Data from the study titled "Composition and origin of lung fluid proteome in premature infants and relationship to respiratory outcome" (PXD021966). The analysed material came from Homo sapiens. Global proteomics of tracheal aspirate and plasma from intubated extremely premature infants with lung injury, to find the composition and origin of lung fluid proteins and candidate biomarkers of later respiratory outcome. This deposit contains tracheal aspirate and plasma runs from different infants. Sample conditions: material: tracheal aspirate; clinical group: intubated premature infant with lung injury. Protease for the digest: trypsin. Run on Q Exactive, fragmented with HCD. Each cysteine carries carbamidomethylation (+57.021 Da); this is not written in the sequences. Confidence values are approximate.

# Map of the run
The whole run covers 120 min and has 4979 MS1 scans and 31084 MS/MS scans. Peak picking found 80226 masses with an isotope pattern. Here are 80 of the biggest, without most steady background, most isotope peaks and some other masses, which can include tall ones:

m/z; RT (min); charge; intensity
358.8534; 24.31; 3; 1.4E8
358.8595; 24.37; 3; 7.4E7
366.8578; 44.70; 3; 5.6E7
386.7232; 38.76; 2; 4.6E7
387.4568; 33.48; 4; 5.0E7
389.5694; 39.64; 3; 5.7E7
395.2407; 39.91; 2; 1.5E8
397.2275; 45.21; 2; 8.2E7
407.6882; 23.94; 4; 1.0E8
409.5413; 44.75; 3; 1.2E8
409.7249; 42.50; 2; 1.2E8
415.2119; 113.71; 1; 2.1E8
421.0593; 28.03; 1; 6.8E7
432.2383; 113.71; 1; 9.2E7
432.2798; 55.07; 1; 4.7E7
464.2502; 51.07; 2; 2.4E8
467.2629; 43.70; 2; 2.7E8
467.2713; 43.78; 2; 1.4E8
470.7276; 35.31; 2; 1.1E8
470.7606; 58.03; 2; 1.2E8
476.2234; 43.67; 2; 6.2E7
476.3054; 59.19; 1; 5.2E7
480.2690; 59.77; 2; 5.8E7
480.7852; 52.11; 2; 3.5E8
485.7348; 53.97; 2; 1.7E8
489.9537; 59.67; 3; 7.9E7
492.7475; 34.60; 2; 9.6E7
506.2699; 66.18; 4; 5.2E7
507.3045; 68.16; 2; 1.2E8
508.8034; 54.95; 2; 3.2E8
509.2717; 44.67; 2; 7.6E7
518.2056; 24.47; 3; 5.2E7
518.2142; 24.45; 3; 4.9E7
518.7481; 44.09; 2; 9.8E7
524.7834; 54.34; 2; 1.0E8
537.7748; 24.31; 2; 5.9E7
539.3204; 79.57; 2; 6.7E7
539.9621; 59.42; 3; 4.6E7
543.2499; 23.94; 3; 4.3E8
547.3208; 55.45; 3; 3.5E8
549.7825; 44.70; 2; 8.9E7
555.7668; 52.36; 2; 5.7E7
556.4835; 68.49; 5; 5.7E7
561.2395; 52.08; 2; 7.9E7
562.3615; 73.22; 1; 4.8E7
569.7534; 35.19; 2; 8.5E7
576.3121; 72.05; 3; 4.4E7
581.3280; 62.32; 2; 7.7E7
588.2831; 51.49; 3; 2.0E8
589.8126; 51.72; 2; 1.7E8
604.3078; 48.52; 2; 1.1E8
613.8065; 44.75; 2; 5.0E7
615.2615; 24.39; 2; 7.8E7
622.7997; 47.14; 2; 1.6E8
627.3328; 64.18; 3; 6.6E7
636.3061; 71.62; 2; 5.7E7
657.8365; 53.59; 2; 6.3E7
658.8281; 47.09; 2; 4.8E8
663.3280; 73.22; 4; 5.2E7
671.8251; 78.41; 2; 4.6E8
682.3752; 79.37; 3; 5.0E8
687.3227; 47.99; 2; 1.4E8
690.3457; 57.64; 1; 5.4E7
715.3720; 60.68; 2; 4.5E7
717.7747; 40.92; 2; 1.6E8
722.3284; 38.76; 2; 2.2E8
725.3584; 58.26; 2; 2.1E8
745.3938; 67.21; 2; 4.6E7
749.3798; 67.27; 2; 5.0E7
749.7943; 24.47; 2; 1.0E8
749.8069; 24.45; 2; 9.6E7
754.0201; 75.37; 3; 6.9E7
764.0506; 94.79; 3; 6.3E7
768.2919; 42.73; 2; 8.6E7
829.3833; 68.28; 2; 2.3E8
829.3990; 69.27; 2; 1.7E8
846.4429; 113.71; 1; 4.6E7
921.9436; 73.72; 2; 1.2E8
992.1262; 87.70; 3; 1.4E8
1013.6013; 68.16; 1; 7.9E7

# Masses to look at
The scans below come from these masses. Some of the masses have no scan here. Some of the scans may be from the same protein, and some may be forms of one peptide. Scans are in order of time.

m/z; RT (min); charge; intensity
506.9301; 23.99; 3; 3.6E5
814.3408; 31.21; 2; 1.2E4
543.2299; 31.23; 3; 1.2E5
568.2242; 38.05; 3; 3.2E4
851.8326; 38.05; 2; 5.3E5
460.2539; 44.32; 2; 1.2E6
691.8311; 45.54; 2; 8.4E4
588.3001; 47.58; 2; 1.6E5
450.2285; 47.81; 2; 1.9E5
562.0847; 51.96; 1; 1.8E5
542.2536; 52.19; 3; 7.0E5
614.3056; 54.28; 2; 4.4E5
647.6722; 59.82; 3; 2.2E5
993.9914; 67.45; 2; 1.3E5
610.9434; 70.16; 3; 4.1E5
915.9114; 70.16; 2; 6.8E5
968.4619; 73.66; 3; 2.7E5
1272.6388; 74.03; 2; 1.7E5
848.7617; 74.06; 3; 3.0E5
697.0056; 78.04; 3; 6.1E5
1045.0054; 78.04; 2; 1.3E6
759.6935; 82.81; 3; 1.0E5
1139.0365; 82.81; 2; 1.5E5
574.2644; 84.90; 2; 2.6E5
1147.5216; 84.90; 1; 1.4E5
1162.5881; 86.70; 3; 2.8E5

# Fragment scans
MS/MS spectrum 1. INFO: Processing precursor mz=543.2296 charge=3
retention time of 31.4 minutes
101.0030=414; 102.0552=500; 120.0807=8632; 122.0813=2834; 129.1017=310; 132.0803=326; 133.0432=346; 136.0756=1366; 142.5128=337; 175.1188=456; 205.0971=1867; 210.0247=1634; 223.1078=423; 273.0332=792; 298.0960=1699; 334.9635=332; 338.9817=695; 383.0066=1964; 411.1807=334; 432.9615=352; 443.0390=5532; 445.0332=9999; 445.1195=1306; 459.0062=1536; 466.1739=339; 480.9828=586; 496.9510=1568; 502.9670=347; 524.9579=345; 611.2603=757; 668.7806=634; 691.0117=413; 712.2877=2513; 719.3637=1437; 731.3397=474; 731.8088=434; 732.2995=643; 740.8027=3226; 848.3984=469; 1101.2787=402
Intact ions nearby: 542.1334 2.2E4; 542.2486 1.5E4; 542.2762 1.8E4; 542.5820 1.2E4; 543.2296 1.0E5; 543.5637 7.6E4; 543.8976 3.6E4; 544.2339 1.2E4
Proposed peptide: FGSDDEEESEEAKR, probability 99%
Explained peaks:
101.0030=414 "unknown"; 102.0552=500 "E immonium"; 120.0807=8632 "F immonium"; 122.0813=2834 "unknown"; 129.1017=310 "unknown"; 132.0803=326 "unknown"; 133.0432=346 "unknown"; 136.0756=1366 "unknown"; 142.5128=337 "unknown"; 175.1188=456 "y1"; 205.0971=1867 "b2"; 210.0247=1634 "unknown"; 223.1078=423 "unknown"; 273.0332=792 "unknown"; 298.0960=1699 "unknown"; 334.9635=332 "unknown"; 338.9817=695 "unknown"; 383.0066=1964 "unknown"; 411.1807=334 "unknown"; 432.9615=352 "unknown"; 443.0390=5532 "unknown"; 445.0332=9999 "unknown"; 445.1195=1306 "unknown"; 459.0062=1536 "unknown"; 466.1739=339 "unknown"; 480.9828=586 "unknown"; 496.9510=1568 "unknown"; 502.9670=347 "unknown"; 524.9579=345 "unknown"; 611.2603=757 "y10++"; 668.7806=634 "y11++"; 691.0117=413 "unknown"; 712.2877=2513 "y12++"; 719.3637=1437 "y6"; 731.3397=474 "unknown"; 731.8088=434 "y13-H2O++"; 732.2995=643 "y13-NH3++"; 740.8027=3226 "y13++"; 848.3984=469 "y7"; 1101.2787=402 "unknown"

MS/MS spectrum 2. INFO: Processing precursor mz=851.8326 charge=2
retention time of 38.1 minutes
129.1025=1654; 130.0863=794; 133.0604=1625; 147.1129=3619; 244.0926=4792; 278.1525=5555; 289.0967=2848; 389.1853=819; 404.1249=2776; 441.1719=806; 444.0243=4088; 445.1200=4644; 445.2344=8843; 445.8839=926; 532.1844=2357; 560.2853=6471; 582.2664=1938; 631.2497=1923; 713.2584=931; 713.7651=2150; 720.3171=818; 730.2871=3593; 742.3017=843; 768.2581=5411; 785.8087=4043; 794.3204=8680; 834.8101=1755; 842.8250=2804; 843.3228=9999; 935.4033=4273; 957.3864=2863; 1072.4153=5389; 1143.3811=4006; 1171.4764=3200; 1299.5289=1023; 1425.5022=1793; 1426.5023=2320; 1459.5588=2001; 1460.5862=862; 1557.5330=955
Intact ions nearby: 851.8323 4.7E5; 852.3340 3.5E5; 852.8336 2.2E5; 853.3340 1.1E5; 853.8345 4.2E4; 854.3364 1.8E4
Proposed peptide: DQCQVDSQCPGQMK plus a sodium ion in place of a proton (+21.982 Da), site not determined, probability 90%
Explained peaks:
129.1025=1654 "y1-H2O"; 130.0863=794 "y1-NH3"; 133.0604=1625 "unknown"; 147.1129=3619 "y1"; 244.0926=4792 "b2"; 278.1525=5555 "y2"; 289.0967=2848 "QC internal"; 389.1853=819 "y3-NH3"; 404.1249=2776 "b3"; 441.1719=806 "unknown"; 444.0243=4088 "unknown"; 445.1200=4644 "unknown"; 445.2344=8843 "unknown"; 445.8839=926 "unknown"; 532.1844=2357 "b4"; 560.2853=6471 "y5"; 582.2664=1938 "unknown"; 631.2497=1923 "b5"; 713.2584=931 "unknown"; 713.7651=2150 "unknown"; 720.3171=818 "y6"; 730.2871=3593 "y12++"; 742.3017=843 "unknown"; 768.2581=5411 "b6"; 785.8087=4043 "y13-NH3++"; 794.3204=8680 "y13++"; 834.8101=1755 "unknown"; 842.8250=2804 "parent-H2O++"; 843.3228=9999 "parent-NH3++"; 935.4033=4273 "y8"; 957.3864=2863 "unknown"; 1072.4153=5389 "y9"; 1143.3811=4006 "b9"; 1171.4764=3200 "y10"; 1299.5289=1023 "y11"; 1425.5022=1793 "b12"; 1426.5023=2320 "b12 M+1"; 1459.5588=2001 "y12"; 1460.5862=862 "unknown"; 1557.5330=955 "unknown"

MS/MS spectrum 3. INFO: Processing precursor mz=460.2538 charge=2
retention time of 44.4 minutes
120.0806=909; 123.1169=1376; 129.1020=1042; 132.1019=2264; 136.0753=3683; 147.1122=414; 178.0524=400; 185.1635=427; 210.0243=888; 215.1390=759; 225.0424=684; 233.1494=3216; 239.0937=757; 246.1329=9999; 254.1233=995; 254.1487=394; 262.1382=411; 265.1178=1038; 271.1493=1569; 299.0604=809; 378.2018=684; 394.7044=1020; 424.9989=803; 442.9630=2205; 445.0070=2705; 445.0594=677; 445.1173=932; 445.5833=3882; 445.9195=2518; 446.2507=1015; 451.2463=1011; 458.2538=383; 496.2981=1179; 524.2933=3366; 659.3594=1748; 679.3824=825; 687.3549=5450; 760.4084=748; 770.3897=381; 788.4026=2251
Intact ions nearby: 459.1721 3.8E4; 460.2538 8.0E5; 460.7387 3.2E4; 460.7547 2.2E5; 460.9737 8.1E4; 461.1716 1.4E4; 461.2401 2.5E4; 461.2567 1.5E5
Proposed peptide: NRPGVYTL, probability 95%
Explained peaks:
120.0806=909 "unknown"; 123.1169=1376 "unknown"; 129.1020=1042 "unknown"; 132.1019=2264 "y1"; 136.0753=3683 "Y immonium"; 147.1122=414 "unknown"; 178.0524=400 "unknown"; 185.1635=427 "unknown"; 210.0243=888 "unknown"; 215.1390=759 "y2-H2O"; 225.0424=684 "unknown"; 233.1494=3216 "y2"; 239.0937=757 "unknown"; 246.1329=9999 "unknown"; 254.1233=995 "b2-NH3"; 254.1487=394 "PGV internal"; 262.1382=411 "unknown"; 265.1178=1038 "YT internal"; 271.1493=1569 "b2"; 299.0604=809 "unknown"; 378.2018=684 "y3-H2O"; 394.7044=1020 "b7++"; 424.9989=803 "unknown"; 442.9630=2205 "unknown"; 445.0070=2705 "unknown"; 445.0594=677 "unknown"; 445.1173=932 "unknown"; 445.5833=3882 "unknown"; 445.9195=2518 "unknown"; 446.2507=1015 "unknown"; 451.2463=1011 "parent-H2O++"; 458.2538=383 "unknown"; 496.2981=1179 "a5"; 524.2933=3366 "b5"; 659.3594=1748 "a6"; 679.3824=825 "unknown"; 687.3549=5450 "b6"; 760.4084=748 "a7"; 770.3897=381 "b7-H2O"; 788.4026=2251 "b7"

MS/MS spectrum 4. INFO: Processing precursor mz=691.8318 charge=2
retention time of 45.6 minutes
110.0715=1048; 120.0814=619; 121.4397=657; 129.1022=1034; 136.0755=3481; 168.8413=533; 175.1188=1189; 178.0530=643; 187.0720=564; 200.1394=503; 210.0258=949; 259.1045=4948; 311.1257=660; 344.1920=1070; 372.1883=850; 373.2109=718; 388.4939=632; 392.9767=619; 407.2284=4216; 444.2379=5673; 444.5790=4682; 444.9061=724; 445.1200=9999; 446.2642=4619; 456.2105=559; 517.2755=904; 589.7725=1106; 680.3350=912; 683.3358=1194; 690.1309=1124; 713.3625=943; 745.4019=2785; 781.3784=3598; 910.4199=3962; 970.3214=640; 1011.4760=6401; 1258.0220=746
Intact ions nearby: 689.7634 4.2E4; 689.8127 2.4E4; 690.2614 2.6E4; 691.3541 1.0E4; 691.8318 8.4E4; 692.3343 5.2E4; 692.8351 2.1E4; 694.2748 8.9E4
Proposed peptide: SGNLTETYVQDR, probability 99%
Explained peaks:
110.0715=1048 "unknown"; 120.0814=619 "unknown"; 121.4397=657 "unknown"; 129.1022=1034 "unknown"; 136.0755=3481 "Y immonium"; 168.8413=533 "unknown"; 175.1188=1189 "y1"; 178.0530=643 "unknown"; 187.0720=564 "unknown"; 200.1394=503 "unknown"; 210.0258=949 "unknown"; 259.1045=4948 "b3"; 311.1257=660 "unknown"; 344.1920=1070 "a4"; 372.1883=850 "b4"; 373.2109=718 "unknown"; 388.4939=632 "unknown"; 392.9767=619 "unknown"; 407.2284=4216 "unknown"; 444.2379=5673 "unknown"; 444.5790=4682 "unknown"; 444.9061=724 "unknown"; 445.1200=9999 "unknown"; 446.2642=4619 "unknown"; 456.2105=559 "b5-NH3"; 517.2755=904 "y4"; 589.7725=1106 "unknown"; 680.3350=912 "y5"; 683.3358=1194 "unknown"; 690.1309=1124 "unknown"; 713.3625=943 "unknown"; 745.4019=2785 "unknown"; 781.3784=3598 "y6"; 910.4199=3962 "y7"; 970.3214=640 "unknown"; 1011.4760=6401 "y8"; 1258.0220=746 "unknown"

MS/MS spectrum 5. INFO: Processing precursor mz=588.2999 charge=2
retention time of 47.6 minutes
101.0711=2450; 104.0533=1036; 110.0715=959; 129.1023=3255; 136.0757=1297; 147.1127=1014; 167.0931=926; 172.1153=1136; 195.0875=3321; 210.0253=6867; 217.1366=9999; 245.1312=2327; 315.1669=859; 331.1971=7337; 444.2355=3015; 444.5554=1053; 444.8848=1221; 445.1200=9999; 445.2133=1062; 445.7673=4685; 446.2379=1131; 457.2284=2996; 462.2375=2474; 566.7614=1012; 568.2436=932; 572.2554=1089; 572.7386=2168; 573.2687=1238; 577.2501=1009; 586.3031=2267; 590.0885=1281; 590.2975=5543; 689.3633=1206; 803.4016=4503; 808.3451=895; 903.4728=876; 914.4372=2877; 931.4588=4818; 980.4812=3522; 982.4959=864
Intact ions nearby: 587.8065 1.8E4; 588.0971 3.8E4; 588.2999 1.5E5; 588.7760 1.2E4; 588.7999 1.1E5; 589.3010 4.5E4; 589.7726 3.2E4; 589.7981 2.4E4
Proposed peptide: MLQNVQMPSK, probability 99%
Explained peaks:
101.0711=2450 "Q immonium"; 104.0533=1036 "M immonium"; 110.0715=959 "unknown"; 129.1023=3255 "y1-H2O"; 136.0757=1297 "unknown"; 147.1127=1014 "y1"; 167.0931=926 "unknown"; 172.1153=1136 "unknown"; 195.0875=3321 "unknown"; 210.0253=6867 "unknown"; 217.1366=9999 "a2"; 245.1312=2327 "b2"; 315.1669=859 "unknown"; 331.1971=7337 "y3"; 444.2355=3015 "unknown"; 444.5554=1053 "unknown"; 444.8848=1221 "unknown"; 445.1200=9999 "unknown"; 445.2133=1062 "y4-NH3"; 445.7673=4685 "unknown"; 446.2379=1131 "unknown"; 457.2284=2996 "y8-H2O++"; 462.2375=2474 "y4"; 566.7614=1012 "unknown"; 568.2436=932 "unknown"; 572.2554=1089 "unknown"; 572.7386=2168 "unknown"; 573.2687=1238 "y5-NH3"; 577.2501=1009 "unknown"; 586.3031=2267 "b5"; 590.0885=1281 "unknown"; 590.2975=5543 "y5"; 689.3633=1206 "y6"; 803.4016=4503 "y7"; 808.3451=895 "unknown"; 903.4728=876 "unknown"; 914.4372=2877 "y8-NH3"; 931.4588=4818 "y8"; 980.4812=3522 "unknown"; 982.4959=864 "unknown"

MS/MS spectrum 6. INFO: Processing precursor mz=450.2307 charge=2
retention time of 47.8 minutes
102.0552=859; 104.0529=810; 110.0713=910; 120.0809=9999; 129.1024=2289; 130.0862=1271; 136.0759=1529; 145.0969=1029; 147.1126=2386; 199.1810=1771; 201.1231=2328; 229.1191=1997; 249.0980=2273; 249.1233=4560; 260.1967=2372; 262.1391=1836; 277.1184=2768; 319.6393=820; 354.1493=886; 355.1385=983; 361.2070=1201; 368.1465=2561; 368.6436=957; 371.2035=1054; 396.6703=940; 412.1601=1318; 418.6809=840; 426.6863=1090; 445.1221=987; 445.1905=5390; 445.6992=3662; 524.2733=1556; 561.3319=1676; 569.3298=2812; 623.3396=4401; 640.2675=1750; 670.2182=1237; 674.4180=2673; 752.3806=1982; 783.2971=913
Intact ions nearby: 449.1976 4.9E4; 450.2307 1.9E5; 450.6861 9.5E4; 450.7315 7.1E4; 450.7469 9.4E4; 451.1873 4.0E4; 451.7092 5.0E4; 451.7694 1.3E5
Proposed peptide: FEVYVDK, probability 99%
Explained peaks:
102.0552=859 "E immonium"; 104.0529=810 "unknown"; 110.0713=910 "unknown"; 120.0809=9999 "F immonium"; 129.1024=2289 "y1-H2O"; 130.0862=1271 "y1-NH3"; 136.0759=1529 "Y immonium"; 145.0969=1029 "unknown"; 147.1126=2386 "y1"; 199.1810=1771 "unknown"; 201.1231=2328 "EV-CO internal"; 229.1191=1997 "EV internal"; 249.0980=2273 "unknown"; 249.1233=4560 "a2"; 260.1967=2372 "unknown"; 262.1391=1836 "y2"; 277.1184=2768 "b2"; 319.6393=820 "unknown"; 354.1493=886 "unknown"; 355.1385=983 "unknown"; 361.2070=1201 "y3"; 368.1465=2561 "unknown"; 368.6436=957 "unknown"; 371.2035=1054 "unknown"; 396.6703=940 "unknown"; 412.1601=1318 "unknown"; 418.6809=840 "unknown"; 426.6863=1090 "unknown"; 445.1221=987 "unknown"; 445.1905=5390 "unknown"; 445.6992=3662 "unknown"; 524.2733=1556 "y4"; 561.3319=1676 "unknown"; 569.3298=2812 "unknown"; 623.3396=4401 "y5"; 640.2675=1750 "unknown"; 670.2182=1237 "unknown"; 674.4180=2673 "unknown"; 752.3806=1982 "y6"; 783.2971=913 "unknown"

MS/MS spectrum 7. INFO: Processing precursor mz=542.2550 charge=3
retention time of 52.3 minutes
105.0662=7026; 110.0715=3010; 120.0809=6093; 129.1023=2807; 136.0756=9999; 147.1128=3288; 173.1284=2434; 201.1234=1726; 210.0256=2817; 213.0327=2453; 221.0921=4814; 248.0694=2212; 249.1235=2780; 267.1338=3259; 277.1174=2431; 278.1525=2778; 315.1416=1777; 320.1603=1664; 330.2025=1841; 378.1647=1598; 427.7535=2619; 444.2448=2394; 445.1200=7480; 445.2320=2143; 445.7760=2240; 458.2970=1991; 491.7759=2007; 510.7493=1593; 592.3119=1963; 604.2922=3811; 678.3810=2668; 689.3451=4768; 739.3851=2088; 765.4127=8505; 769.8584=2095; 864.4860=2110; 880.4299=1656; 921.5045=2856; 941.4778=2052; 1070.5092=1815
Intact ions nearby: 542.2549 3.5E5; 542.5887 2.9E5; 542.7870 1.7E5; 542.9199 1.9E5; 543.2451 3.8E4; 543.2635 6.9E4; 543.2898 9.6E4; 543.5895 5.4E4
Proposed peptide: SCGIHETTFNSIMK, probability 99%
Explained peaks:
105.0662=7026 "unknown"; 110.0715=3010 "H immonium"; 120.0809=6093 "F immonium"; 129.1023=2807 "y1-H2O"; 136.0756=9999 "unknown"; 147.1128=3288 "y1"; 173.1284=2434 "unknown"; 201.1234=1726 "unknown"; 210.0256=2817 "unknown"; 213.0327=2453 "unknown"; 221.0921=4814 "unknown"; 248.0694=2212 "b2"; 249.1235=2780 "unknown"; 267.1338=3259 "unknown"; 277.1174=2431 "unknown"; 278.1525=2778 "y2"; 315.1416=1777 "unknown"; 320.1603=1664 "unknown"; 330.2025=1841 "unknown"; 378.1647=1598 "unknown"; 427.7535=2619 "unknown"; 444.2448=2394 "unknown"; 445.1200=7480 "unknown"; 445.2320=2143 "unknown"; 445.7760=2240 "unknown"; 458.2970=1991 "unknown"; 491.7759=2007 "unknown"; 510.7493=1593 "unknown"; 592.3119=1963 "y5"; 604.2922=3811 "y10++"; 678.3810=2668 "unknown"; 689.3451=4768 "y12++"; 739.3851=2088 "y6"; 765.4127=8505 "unknown"; 769.8584=2095 "unknown"; 864.4860=2110 "unknown"; 880.4299=1656 "unknown"; 921.5045=2856 "unknown"; 941.4778=2052 "y8"; 1070.5092=1815 "y9"

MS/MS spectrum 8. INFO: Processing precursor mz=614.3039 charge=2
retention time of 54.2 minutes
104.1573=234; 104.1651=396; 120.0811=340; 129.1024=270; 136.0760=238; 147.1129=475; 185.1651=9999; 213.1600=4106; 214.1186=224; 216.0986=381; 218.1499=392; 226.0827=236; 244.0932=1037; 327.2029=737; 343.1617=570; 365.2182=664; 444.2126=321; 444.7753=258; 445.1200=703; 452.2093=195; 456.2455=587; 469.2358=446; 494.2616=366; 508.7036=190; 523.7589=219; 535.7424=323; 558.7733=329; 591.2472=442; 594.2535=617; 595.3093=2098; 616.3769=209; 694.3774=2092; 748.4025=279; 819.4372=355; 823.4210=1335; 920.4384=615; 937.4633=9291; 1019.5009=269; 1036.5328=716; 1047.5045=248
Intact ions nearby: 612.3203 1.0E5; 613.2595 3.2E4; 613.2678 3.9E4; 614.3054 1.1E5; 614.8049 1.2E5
Proposed peptide: ASSYASWIQSK, probability 55%
Explained peaks:
104.1573=234 "unknown"; 104.1651=396 "unknown"; 120.0811=340 "unknown"; 129.1024=270 "y1-H2O"; 136.0760=238 "Y immonium"; 147.1129=475 "y1"; 185.1651=9999 "unknown"; 213.1600=4106 "unknown"; 214.1186=224 "unknown"; 216.0986=381 "unknown"; 218.1499=392 "unknown"; 226.0827=236 "unknown"; 244.0932=1037 "unknown"; 327.2029=737 "unknown"; 343.1617=570 "unknown"; 365.2182=664 "unknown"; 444.2126=321 "unknown"; 444.7753=258 "unknown"; 445.1200=703 "unknown"; 452.2093=195 "unknown"; 456.2455=587 "unknown"; 469.2358=446 "unknown"; 494.2616=366 "unknown"; 508.7036=190 "unknown"; 523.7589=219 "unknown"; 535.7424=323 "unknown"; 558.7733=329 "unknown"; 591.2472=442 "unknown"; 594.2535=617 "unknown"; 595.3093=2098 "unknown"; 616.3769=209 "unknown"; 694.3774=2092 "unknown"; 748.4025=279 "y6"; 819.4372=355 "y7"; 823.4210=1335 "unknown"; 920.4384=615 "unknown"; 937.4633=9291 "unknown"; 1019.5009=269 "unknown"; 1036.5328=716 "unknown"; 1047.5045=248 "unknown"

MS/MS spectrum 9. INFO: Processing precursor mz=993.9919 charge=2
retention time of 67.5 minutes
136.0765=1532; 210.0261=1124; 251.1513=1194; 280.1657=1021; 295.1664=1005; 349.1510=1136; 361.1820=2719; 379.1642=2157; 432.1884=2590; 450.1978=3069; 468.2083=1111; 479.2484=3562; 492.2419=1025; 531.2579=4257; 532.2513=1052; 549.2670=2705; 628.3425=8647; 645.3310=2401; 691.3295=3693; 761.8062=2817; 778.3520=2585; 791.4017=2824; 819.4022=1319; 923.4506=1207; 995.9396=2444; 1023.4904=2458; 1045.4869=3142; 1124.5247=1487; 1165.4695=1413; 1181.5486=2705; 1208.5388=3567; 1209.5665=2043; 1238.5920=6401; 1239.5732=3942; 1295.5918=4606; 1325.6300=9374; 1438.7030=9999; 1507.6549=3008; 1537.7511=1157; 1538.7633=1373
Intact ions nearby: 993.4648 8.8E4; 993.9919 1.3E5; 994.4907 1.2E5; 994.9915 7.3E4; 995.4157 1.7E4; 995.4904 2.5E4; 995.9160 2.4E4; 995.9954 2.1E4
Proposed peptide: YANTVLSGGTTMYPGIADR, probability 99%
Explained peaks:
136.0765=1532 "Y immonium"; 210.0261=1124 "unknown"; 251.1513=1194 "unknown"; 280.1657=1021 "unknown"; 295.1664=1005 "unknown"; 349.1510=1136 "b3"; 361.1820=2719 "y3"; 379.1642=2157 "unknown"; 432.1884=2590 "b4-H2O"; 450.1978=3069 "b4"; 468.2083=1111 "unknown"; 479.2484=3562 "unknown"; 492.2419=1025 "unknown"; 531.2579=4257 "b5-H2O"; 532.2513=1052 "unknown"; 549.2670=2705 "b5"; 628.3425=8647 "y6"; 645.3310=2401 "b6-NH3"; 691.3295=3693 "unknown"; 761.8062=2817 "unknown"; 778.3520=2585 "unknown"; 791.4017=2824 "y7"; 819.4022=1319 "unknown"; 923.4506=1207 "unknown"; 995.9396=2444 "unknown"; 1023.4904=2458 "y9"; 1045.4869=3142 "unknown"; 1124.5247=1487 "y10"; 1165.4695=1413 "unknown"; 1181.5486=2705 "y11"; 1208.5388=3567 "unknown"; 1209.5665=2043 "unknown"; 1238.5920=6401 "y12"; 1239.5732=3942 "unknown"; 1295.5918=4606 "unknown"; 1325.6300=9374 "y13"; 1438.7030=9999 "y14"; 1507.6549=3008 "unknown"; 1537.7511=1157 "y15"; 1538.7633=1373 "y15 M+1"

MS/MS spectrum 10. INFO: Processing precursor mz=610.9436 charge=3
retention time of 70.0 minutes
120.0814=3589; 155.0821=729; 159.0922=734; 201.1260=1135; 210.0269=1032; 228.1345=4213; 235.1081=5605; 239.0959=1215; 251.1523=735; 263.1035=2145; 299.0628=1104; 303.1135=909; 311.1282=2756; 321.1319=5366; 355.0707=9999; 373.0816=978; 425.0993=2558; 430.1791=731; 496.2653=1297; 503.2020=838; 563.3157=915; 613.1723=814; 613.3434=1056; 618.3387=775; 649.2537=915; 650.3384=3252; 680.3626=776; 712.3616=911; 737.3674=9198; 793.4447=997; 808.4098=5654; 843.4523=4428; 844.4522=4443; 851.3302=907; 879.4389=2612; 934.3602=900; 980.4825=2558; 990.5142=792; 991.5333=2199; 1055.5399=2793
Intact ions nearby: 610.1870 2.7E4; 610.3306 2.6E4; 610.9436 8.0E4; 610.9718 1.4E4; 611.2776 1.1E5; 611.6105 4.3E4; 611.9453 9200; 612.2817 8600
Proposed peptide: DFEQEMATAASSSSLEK, probability 90%
Explained peaks:
120.0814=3589 "F immonium"; 155.0821=729 "unknown"; 159.0922=734 "unknown"; 201.1260=1135 "unknown"; 210.0269=1032 "unknown"; 228.1345=4213 "unknown"; 235.1081=5605 "a2"; 239.0959=1215 "unknown"; 251.1523=735 "unknown"; 263.1035=2145 "b2"; 299.0628=1104 "unknown"; 303.1135=909 "unknown"; 311.1282=2756 "unknown"; 321.1319=5366 "unknown"; 355.0707=9999 "unknown"; 373.0816=978 "unknown"; 425.0993=2558 "unknown"; 430.1791=731 "unknown"; 496.2653=1297 "unknown"; 503.2020=838 "unknown"; 563.3157=915 "unknown"; 613.1723=814 "unknown"; 613.3434=1056 "unknown"; 618.3387=775 "unknown"; 649.2537=915 "b5"; 650.3384=3252 "y6"; 680.3626=776 "unknown"; 712.3616=911 "unknown"; 737.3674=9198 "y7"; 793.4447=997 "unknown"; 808.4098=5654 "y8"; 843.4523=4428 "unknown"; 844.4522=4443 "unknown"; 851.3302=907 "b7"; 879.4389=2612 "y9"; 934.3602=900 "b8-H2O"; 980.4825=2558 "y10"; 990.5142=792 "unknown"; 991.5333=2199 "unknown"; 1055.5399=2793 "unknown"

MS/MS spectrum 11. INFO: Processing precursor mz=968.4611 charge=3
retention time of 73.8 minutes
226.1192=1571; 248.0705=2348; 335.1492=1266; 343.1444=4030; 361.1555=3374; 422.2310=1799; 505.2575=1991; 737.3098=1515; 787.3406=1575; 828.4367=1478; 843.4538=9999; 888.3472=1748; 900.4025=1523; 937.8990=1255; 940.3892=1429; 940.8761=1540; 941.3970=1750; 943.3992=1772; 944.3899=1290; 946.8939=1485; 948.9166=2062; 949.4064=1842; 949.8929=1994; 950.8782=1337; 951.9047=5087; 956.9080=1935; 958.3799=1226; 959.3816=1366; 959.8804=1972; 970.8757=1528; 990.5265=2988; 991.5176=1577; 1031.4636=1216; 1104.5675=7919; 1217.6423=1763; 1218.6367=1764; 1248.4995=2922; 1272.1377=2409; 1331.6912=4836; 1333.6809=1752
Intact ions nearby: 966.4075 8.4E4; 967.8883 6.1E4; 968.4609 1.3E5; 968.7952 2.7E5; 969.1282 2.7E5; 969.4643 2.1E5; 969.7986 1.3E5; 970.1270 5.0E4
Proposed peptide: CSLPNDKEGSCPQVNINFPQLGLCR, probability 90%
Explained peaks:
226.1192=1571 "PQ internal"; 248.0705=2348 "b2"; 335.1492=1266 "y2"; 343.1444=4030 "b3-H2O"; 361.1555=3374 "b3"; 422.2310=1799 "y7++"; 505.2575=1991 "y4"; 737.3098=1515 "b13++"; 787.3406=1575 "unknown"; 828.4367=1478 "y14++"; 843.4538=9999 "y7"; 888.3472=1748 "unknown"; 900.4025=1523 "b16++"; 937.8990=1255 "unknown"; 940.3892=1429 "unknown"; 940.8761=1540 "unknown"; 941.3970=1750 "unknown"; 943.3992=1772 "unknown"; 944.3899=1290 "unknown"; 946.8939=1485 "unknown"; 948.9166=2062 "b17-NH3++"; 949.4064=1842 "unknown"; 949.8929=1994 "unknown"; 950.8782=1337 "unknown"; 951.9047=5087 "unknown"; 956.9080=1935 "unknown"; 958.3799=1226 "unknown"; 959.3816=1366 "unknown"; 959.8804=1972 "unknown"; 970.8757=1528 "unknown"; 990.5265=2988 "y8"; 991.5176=1577 "unknown"; 1031.4636=1216 "unknown"; 1104.5675=7919 "y9"; 1217.6423=1763 "y10"; 1218.6367=1764 "y10 M+1"; 1248.4995=2922 "b11"; 1272.1377=2409 "unknown"; 1331.6912=4836 "y11"; 1333.6809=1752 "unknown"

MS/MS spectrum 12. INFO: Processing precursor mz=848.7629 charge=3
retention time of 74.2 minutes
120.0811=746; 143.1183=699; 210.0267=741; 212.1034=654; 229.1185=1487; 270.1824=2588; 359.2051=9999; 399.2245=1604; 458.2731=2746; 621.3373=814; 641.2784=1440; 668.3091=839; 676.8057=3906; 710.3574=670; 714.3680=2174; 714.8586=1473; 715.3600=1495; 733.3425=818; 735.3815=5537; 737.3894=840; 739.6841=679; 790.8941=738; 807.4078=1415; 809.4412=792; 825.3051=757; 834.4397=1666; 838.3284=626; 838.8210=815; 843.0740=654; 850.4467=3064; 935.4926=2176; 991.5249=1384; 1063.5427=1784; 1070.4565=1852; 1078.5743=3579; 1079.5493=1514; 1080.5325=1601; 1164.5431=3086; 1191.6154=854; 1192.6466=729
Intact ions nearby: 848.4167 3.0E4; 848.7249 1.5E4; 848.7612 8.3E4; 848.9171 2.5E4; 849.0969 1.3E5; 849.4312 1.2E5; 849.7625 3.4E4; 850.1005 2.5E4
Proposed peptide: GLVEPVDVVDNADGTQTVNYVPSR, probability 90%
Explained peaks:
120.0811=746 "unknown"; 143.1183=699 "a2"; 210.0267=741 "unknown"; 212.1034=654 "unknown"; 229.1185=1487 "VE internal"; 270.1824=2588 "b3"; 359.2051=9999 "y3"; 399.2245=1604 "b4"; 458.2731=2746 "y4"; 621.3373=814 "y5"; 641.2784=1440 "unknown"; 668.3091=839 "unknown"; 676.8057=3906 "unknown"; 710.3574=670 "unknown"; 714.3680=2174 "unknown"; 714.8586=1473 "unknown"; 715.3600=1495 "unknown"; 733.3425=818 "unknown"; 735.3815=5537 "y6"; 737.3894=840 "unknown"; 739.6841=679 "unknown"; 790.8941=738 "unknown"; 807.4078=1415 "unknown"; 809.4412=792 "b8"; 825.3051=757 "unknown"; 834.4397=1666 "y7"; 838.3284=626 "unknown"; 838.8210=815 "unknown"; 843.0740=654 "parent-NH3+++"; 850.4467=3064 "unknown"; 935.4926=2176 "y8"; 991.5249=1384 "unknown"; 1063.5427=1784 "y9"; 1070.4565=1852 "unknown"; 1078.5743=3579 "unknown"; 1079.5493=1514 "unknown"; 1080.5325=1601 "unknown"; 1164.5431=3086 "unknown"; 1191.6154=854 "unknown"; 1192.6466=729 "unknown"

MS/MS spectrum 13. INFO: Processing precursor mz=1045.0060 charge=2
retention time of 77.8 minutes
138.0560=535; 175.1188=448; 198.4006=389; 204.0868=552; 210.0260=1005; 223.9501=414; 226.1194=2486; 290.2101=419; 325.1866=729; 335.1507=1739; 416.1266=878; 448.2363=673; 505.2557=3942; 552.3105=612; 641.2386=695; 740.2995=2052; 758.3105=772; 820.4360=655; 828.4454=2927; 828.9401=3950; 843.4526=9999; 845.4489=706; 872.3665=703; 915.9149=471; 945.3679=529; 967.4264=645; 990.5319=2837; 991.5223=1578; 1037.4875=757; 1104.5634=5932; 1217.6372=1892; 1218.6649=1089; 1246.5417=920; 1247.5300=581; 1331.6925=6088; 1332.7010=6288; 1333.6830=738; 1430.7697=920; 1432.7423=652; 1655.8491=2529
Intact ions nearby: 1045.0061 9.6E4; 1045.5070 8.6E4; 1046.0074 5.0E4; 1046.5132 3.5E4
Compared with scan 11, this peptide measures about 814.36 Da lighter. The peaks in common include that scan's y2, y4, y7, y8, y9, y10, y11 and y14++.
Proposed peptide: EGSCPQVNINFPQLGLCR, probability 99%
Explained peaks:
138.0560=535 "unknown"; 175.1188=448 "y1"; 198.4006=389 "unknown"; 204.0868=552 "unknown"; 210.0260=1005 "unknown"; 223.9501=414 "unknown"; 226.1194=2486 "PQ internal"; 290.2101=419 "unknown"; 325.1866=729 "PQV internal"; 335.1507=1739 "y2"; 416.1266=878 "b4-H2O"; 448.2363=673 "y3"; 505.2557=3942 "y4"; 552.3105=612 "unknown"; 641.2386=695 "b6-H2O"; 740.2995=2052 "b7-H2O"; 758.3105=772 "b7"; 820.4360=655 "unknown"; 828.4454=2927 "y14++"; 828.9401=3950 "y14++ M+1"; 843.4526=9999 "y7"; 845.4489=706 "unknown"; 872.3665=703 "b8"; 915.9149=471 "unknown"; 945.3679=529 "unknown"; 967.4264=645 "b9-H2O"; 990.5319=2837 "y8"; 991.5223=1578 "unknown"; 1037.4875=757 "unknown"; 1104.5634=5932 "y9"; 1217.6372=1892 "y10"; 1218.6649=1089 "unknown"; 1246.5417=920 "b11"; 1247.5300=581 "unknown"; 1331.6925=6088 "y11"; 1332.7010=6288 "y11 M+1"; 1333.6830=738 "unknown"; 1430.7697=920 "y12"; 1432.7423=652 "unknown"; 1655.8491=2529 "y14"

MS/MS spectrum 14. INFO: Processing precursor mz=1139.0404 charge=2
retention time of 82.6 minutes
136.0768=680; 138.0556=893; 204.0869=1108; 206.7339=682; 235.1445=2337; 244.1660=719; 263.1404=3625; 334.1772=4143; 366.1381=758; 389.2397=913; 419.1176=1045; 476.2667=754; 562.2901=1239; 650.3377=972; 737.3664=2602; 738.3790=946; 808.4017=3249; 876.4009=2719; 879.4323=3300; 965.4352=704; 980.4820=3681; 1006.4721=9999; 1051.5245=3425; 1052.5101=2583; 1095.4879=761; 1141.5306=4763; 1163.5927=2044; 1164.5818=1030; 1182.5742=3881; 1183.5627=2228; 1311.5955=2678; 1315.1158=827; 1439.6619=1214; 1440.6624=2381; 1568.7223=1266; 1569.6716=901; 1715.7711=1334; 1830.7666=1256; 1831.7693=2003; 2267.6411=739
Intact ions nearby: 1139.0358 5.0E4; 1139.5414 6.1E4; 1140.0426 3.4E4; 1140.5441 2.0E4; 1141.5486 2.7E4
Relative to scan 10, this peptide measures about 446.26 Da heavier. The peaks in common include that scan's y6, y7, y8, y9 and y10. Moved by the same mass: that scan's b5 to 1095.4879 (b9 here).
Proposed peptide: YVALDFEQEMATAASSSSLEK, probability 99%
Explained peaks:
136.0768=680 "Y immonium"; 138.0556=893 "unknown"; 204.0869=1108 "unknown"; 206.7339=682 "unknown"; 235.1445=2337 "a2"; 244.1660=719 "unknown"; 263.1404=3625 "b2"; 334.1772=4143 "b3"; 366.1381=758 "unknown"; 389.2397=913 "y3"; 419.1176=1045 "unknown"; 476.2667=754 "y4"; 562.2901=1239 "b5"; 650.3377=972 "y6"; 737.3664=2602 "y7"; 738.3790=946 "unknown"; 808.4017=3249 "y8"; 876.4009=2719 "unknown"; 879.4323=3300 "y9"; 965.4352=704 "unknown"; 980.4820=3681 "y10"; 1006.4721=9999 "unknown"; 1051.5245=3425 "y11"; 1052.5101=2583 "unknown"; 1095.4879=761 "b9"; 1141.5306=4763 "unknown"; 1163.5927=2044 "unknown"; 1164.5818=1030 "unknown"; 1182.5742=3881 "y12"; 1183.5627=2228 "unknown"; 1311.5955=2678 "y13"; 1315.1158=827 "unknown"; 1439.6619=1214 "y14"; 1440.6624=2381 "unknown"; 1568.7223=1266 "y15"; 1569.6716=901 "unknown"; 1715.7711=1334 "y16"; 1830.7666=1256 "unknown"; 1831.7693=2003 "unknown"; 2267.6411=739 "unknown"

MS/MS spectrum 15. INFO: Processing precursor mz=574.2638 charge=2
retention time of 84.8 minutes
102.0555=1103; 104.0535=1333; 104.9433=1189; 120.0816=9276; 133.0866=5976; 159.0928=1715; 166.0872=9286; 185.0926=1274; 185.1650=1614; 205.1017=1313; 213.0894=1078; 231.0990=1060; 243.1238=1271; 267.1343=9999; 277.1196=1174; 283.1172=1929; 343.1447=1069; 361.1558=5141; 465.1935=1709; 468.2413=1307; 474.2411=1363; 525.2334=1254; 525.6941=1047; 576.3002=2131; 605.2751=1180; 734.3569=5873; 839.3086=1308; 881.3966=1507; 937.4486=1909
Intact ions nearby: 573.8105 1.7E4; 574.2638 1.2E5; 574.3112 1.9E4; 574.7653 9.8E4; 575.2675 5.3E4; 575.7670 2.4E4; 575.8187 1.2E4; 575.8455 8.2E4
Proposed peptide: MTQIMFETF, probability 99%
Explained peaks:
102.0555=1103 "E immonium"; 104.0535=1333 "M immonium"; 104.9433=1189 "unknown"; 120.0816=9276 "F immonium"; 133.0866=5976 "unknown"; 159.0928=1715 "unknown"; 166.0872=9286 "y1"; 185.0926=1274 "unknown"; 185.1650=1614 "unknown"; 205.1017=1313 "a2"; 213.0894=1078 "ET-H2O internal"; 231.0990=1060 "ET internal"; 243.1238=1271 "unknown"; 267.1343=9999 "y2"; 277.1196=1174 "FE internal"; 283.1172=1929 "unknown"; 343.1447=1069 "b3-H2O"; 361.1558=5141 "b3"; 465.1935=1709 "unknown"; 468.2413=1307 "unknown"; 474.2411=1363 "b4"; 525.2334=1254 "y4-H2O"; 525.6941=1047 "unknown"; 576.3002=2131 "unknown"; 605.2751=1180 "b5"; 734.3569=5873 "unknown"; 839.3086=1308 "unknown"; 881.3966=1507 "b7"; 937.4486=1909 "unknown"

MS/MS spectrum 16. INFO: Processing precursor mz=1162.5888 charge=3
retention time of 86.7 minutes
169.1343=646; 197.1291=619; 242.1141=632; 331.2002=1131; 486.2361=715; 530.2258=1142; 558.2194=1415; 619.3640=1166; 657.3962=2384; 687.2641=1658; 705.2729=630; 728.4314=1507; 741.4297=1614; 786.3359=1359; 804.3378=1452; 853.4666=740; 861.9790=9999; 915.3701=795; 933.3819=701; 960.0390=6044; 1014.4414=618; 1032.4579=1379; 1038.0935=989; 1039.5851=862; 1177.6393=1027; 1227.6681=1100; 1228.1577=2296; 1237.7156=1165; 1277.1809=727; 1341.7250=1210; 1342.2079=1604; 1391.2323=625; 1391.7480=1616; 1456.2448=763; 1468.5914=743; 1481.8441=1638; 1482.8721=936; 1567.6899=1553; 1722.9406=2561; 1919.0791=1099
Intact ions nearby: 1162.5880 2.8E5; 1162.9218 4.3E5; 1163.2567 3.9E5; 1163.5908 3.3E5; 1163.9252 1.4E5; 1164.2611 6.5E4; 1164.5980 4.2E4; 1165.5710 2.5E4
Proposed peptide: EEGPYEVEVTYDGVPVPGSPFPLEAVAPTKPSK, probability 90%
Explained peaks:
169.1343=646 "VP-CO internal"; 197.1291=619 "VP internal"; 242.1141=632 "PGS internal"; 331.2002=1131 "y3"; 486.2361=715 "PGSPF internal"; 530.2258=1142 "unknown"; 558.2194=1415 "b5-H2O"; 619.3640=1166 "y12++"; 657.3962=2384 "y6"; 687.2641=1658 "b6-H2O"; 705.2729=630 "b6"; 728.4314=1507 "y7"; 741.4297=1614 "y14++"; 786.3359=1359 "b7-H2O"; 804.3378=1452 "b7"; 853.4666=740 "y17-NH3++"; 861.9790=9999 "y17++"; 915.3701=795 "b8-H2O"; 933.3819=701 "b8"; 960.0390=6044 "y19++"; 1014.4414=618 "b9-H2O"; 1032.4579=1379 "b9"; 1038.0935=989 "y21++"; 1039.5851=862 "unknown"; 1177.6393=1027 "unknown"; 1227.6681=1100 "y24++"; 1228.1577=2296 "unknown"; 1237.7156=1165 "y12"; 1277.1809=727 "y25++"; 1341.7250=1210 "y26++"; 1342.2079=1604 "unknown"; 1391.2323=625 "y27++"; 1391.7480=1616 "unknown"; 1456.2448=763 "unknown"; 1468.5914=743 "b13"; 1481.8441=1638 "y14"; 1482.8721=936 "unknown"; 1567.6899=1553 "b14"; 1722.9406=2561 "y17"; 1919.0791=1099 "y19"

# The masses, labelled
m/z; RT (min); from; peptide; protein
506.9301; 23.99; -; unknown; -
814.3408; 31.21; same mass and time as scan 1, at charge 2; FGSDDEEESEEAKR; EEF1B2
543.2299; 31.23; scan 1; FGSDDEEESEEAKR; EEF1B2
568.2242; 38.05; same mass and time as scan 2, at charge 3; DQCQVDSQCPGQMK with a sodium ion in place of a proton (+21.982 Da) (unlocalised); WFDC2
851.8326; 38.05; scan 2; DQCQVDSQCPGQMK with a sodium ion in place of a proton (+21.982 Da); the site is not settled; WFDC2
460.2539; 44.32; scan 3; NRPGVYTL; PRSS8
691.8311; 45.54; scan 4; SGNLTETYVQDR; FLNA
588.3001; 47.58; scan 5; MLQNVQMPSK; DPP4
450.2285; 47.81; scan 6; FEVYVDK; FLNA
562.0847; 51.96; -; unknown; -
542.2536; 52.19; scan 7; SCGIHETTFNSIMK; ACTB (or a close relative)
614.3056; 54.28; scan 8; ASSYASWIQSK (uncertain); PRSS8, if the peptide is right
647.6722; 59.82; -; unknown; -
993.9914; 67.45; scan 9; YANTVLSGGTTMYPGIADR; ACTB (or a close relative)
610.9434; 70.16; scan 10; DFEQEMATAASSSSLEK; ACTB (or a close relative)
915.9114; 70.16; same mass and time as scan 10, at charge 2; DFEQEMATAASSSSLEK; ACTB (or a close relative)
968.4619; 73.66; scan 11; CSLPNDKEGSCPQVNINFPQLGLCR; WFDC2
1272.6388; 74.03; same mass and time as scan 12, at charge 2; GLVEPVDVVDNADGTQTVNYVPSR; FLNA
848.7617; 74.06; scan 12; GLVEPVDVVDNADGTQTVNYVPSR; FLNA
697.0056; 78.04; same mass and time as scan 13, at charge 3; EGSCPQVNINFPQLGLCR; WFDC2
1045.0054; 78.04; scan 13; EGSCPQVNINFPQLGLCR; WFDC2
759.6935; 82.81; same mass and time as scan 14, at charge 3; YVALDFEQEMATAASSSSLEK; ACTB (or a close relative)
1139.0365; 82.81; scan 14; YVALDFEQEMATAASSSSLEK; ACTB (or a close relative)
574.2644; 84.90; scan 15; MTQIMFETF; ACTB (or a close relative)
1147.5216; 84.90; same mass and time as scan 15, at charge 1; MTQIMFETF; ACTB (or a close relative)
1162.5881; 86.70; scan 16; EEGPYEVEVTYDGVPVPGSPFPLEAVAPTKPSK; FLNA

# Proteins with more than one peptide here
- Scans 2, 11 and 13: 3 peptides of WAP four-disulfide core domain protein 2 (WFDC2, Q14508). These scans cover residues 70-108 of its 124 residues.
- Scans 4, 6, 12 and 16: 4 peptides of Filamin-A (FLNA, P21333). These scans cover residues 370-376, 1037-1069, 1301-1312 and 1492-1515 of its 2647 residues.
- Scans 7, 9, 10, 14 and 15: 5 peptides of Actin, cytoplasmic 1 (ACTB, P60709). These scans cover residues 119-127, 218-238, 271-284 and 294-312 of its 375 residues. Each could also come from a close relative.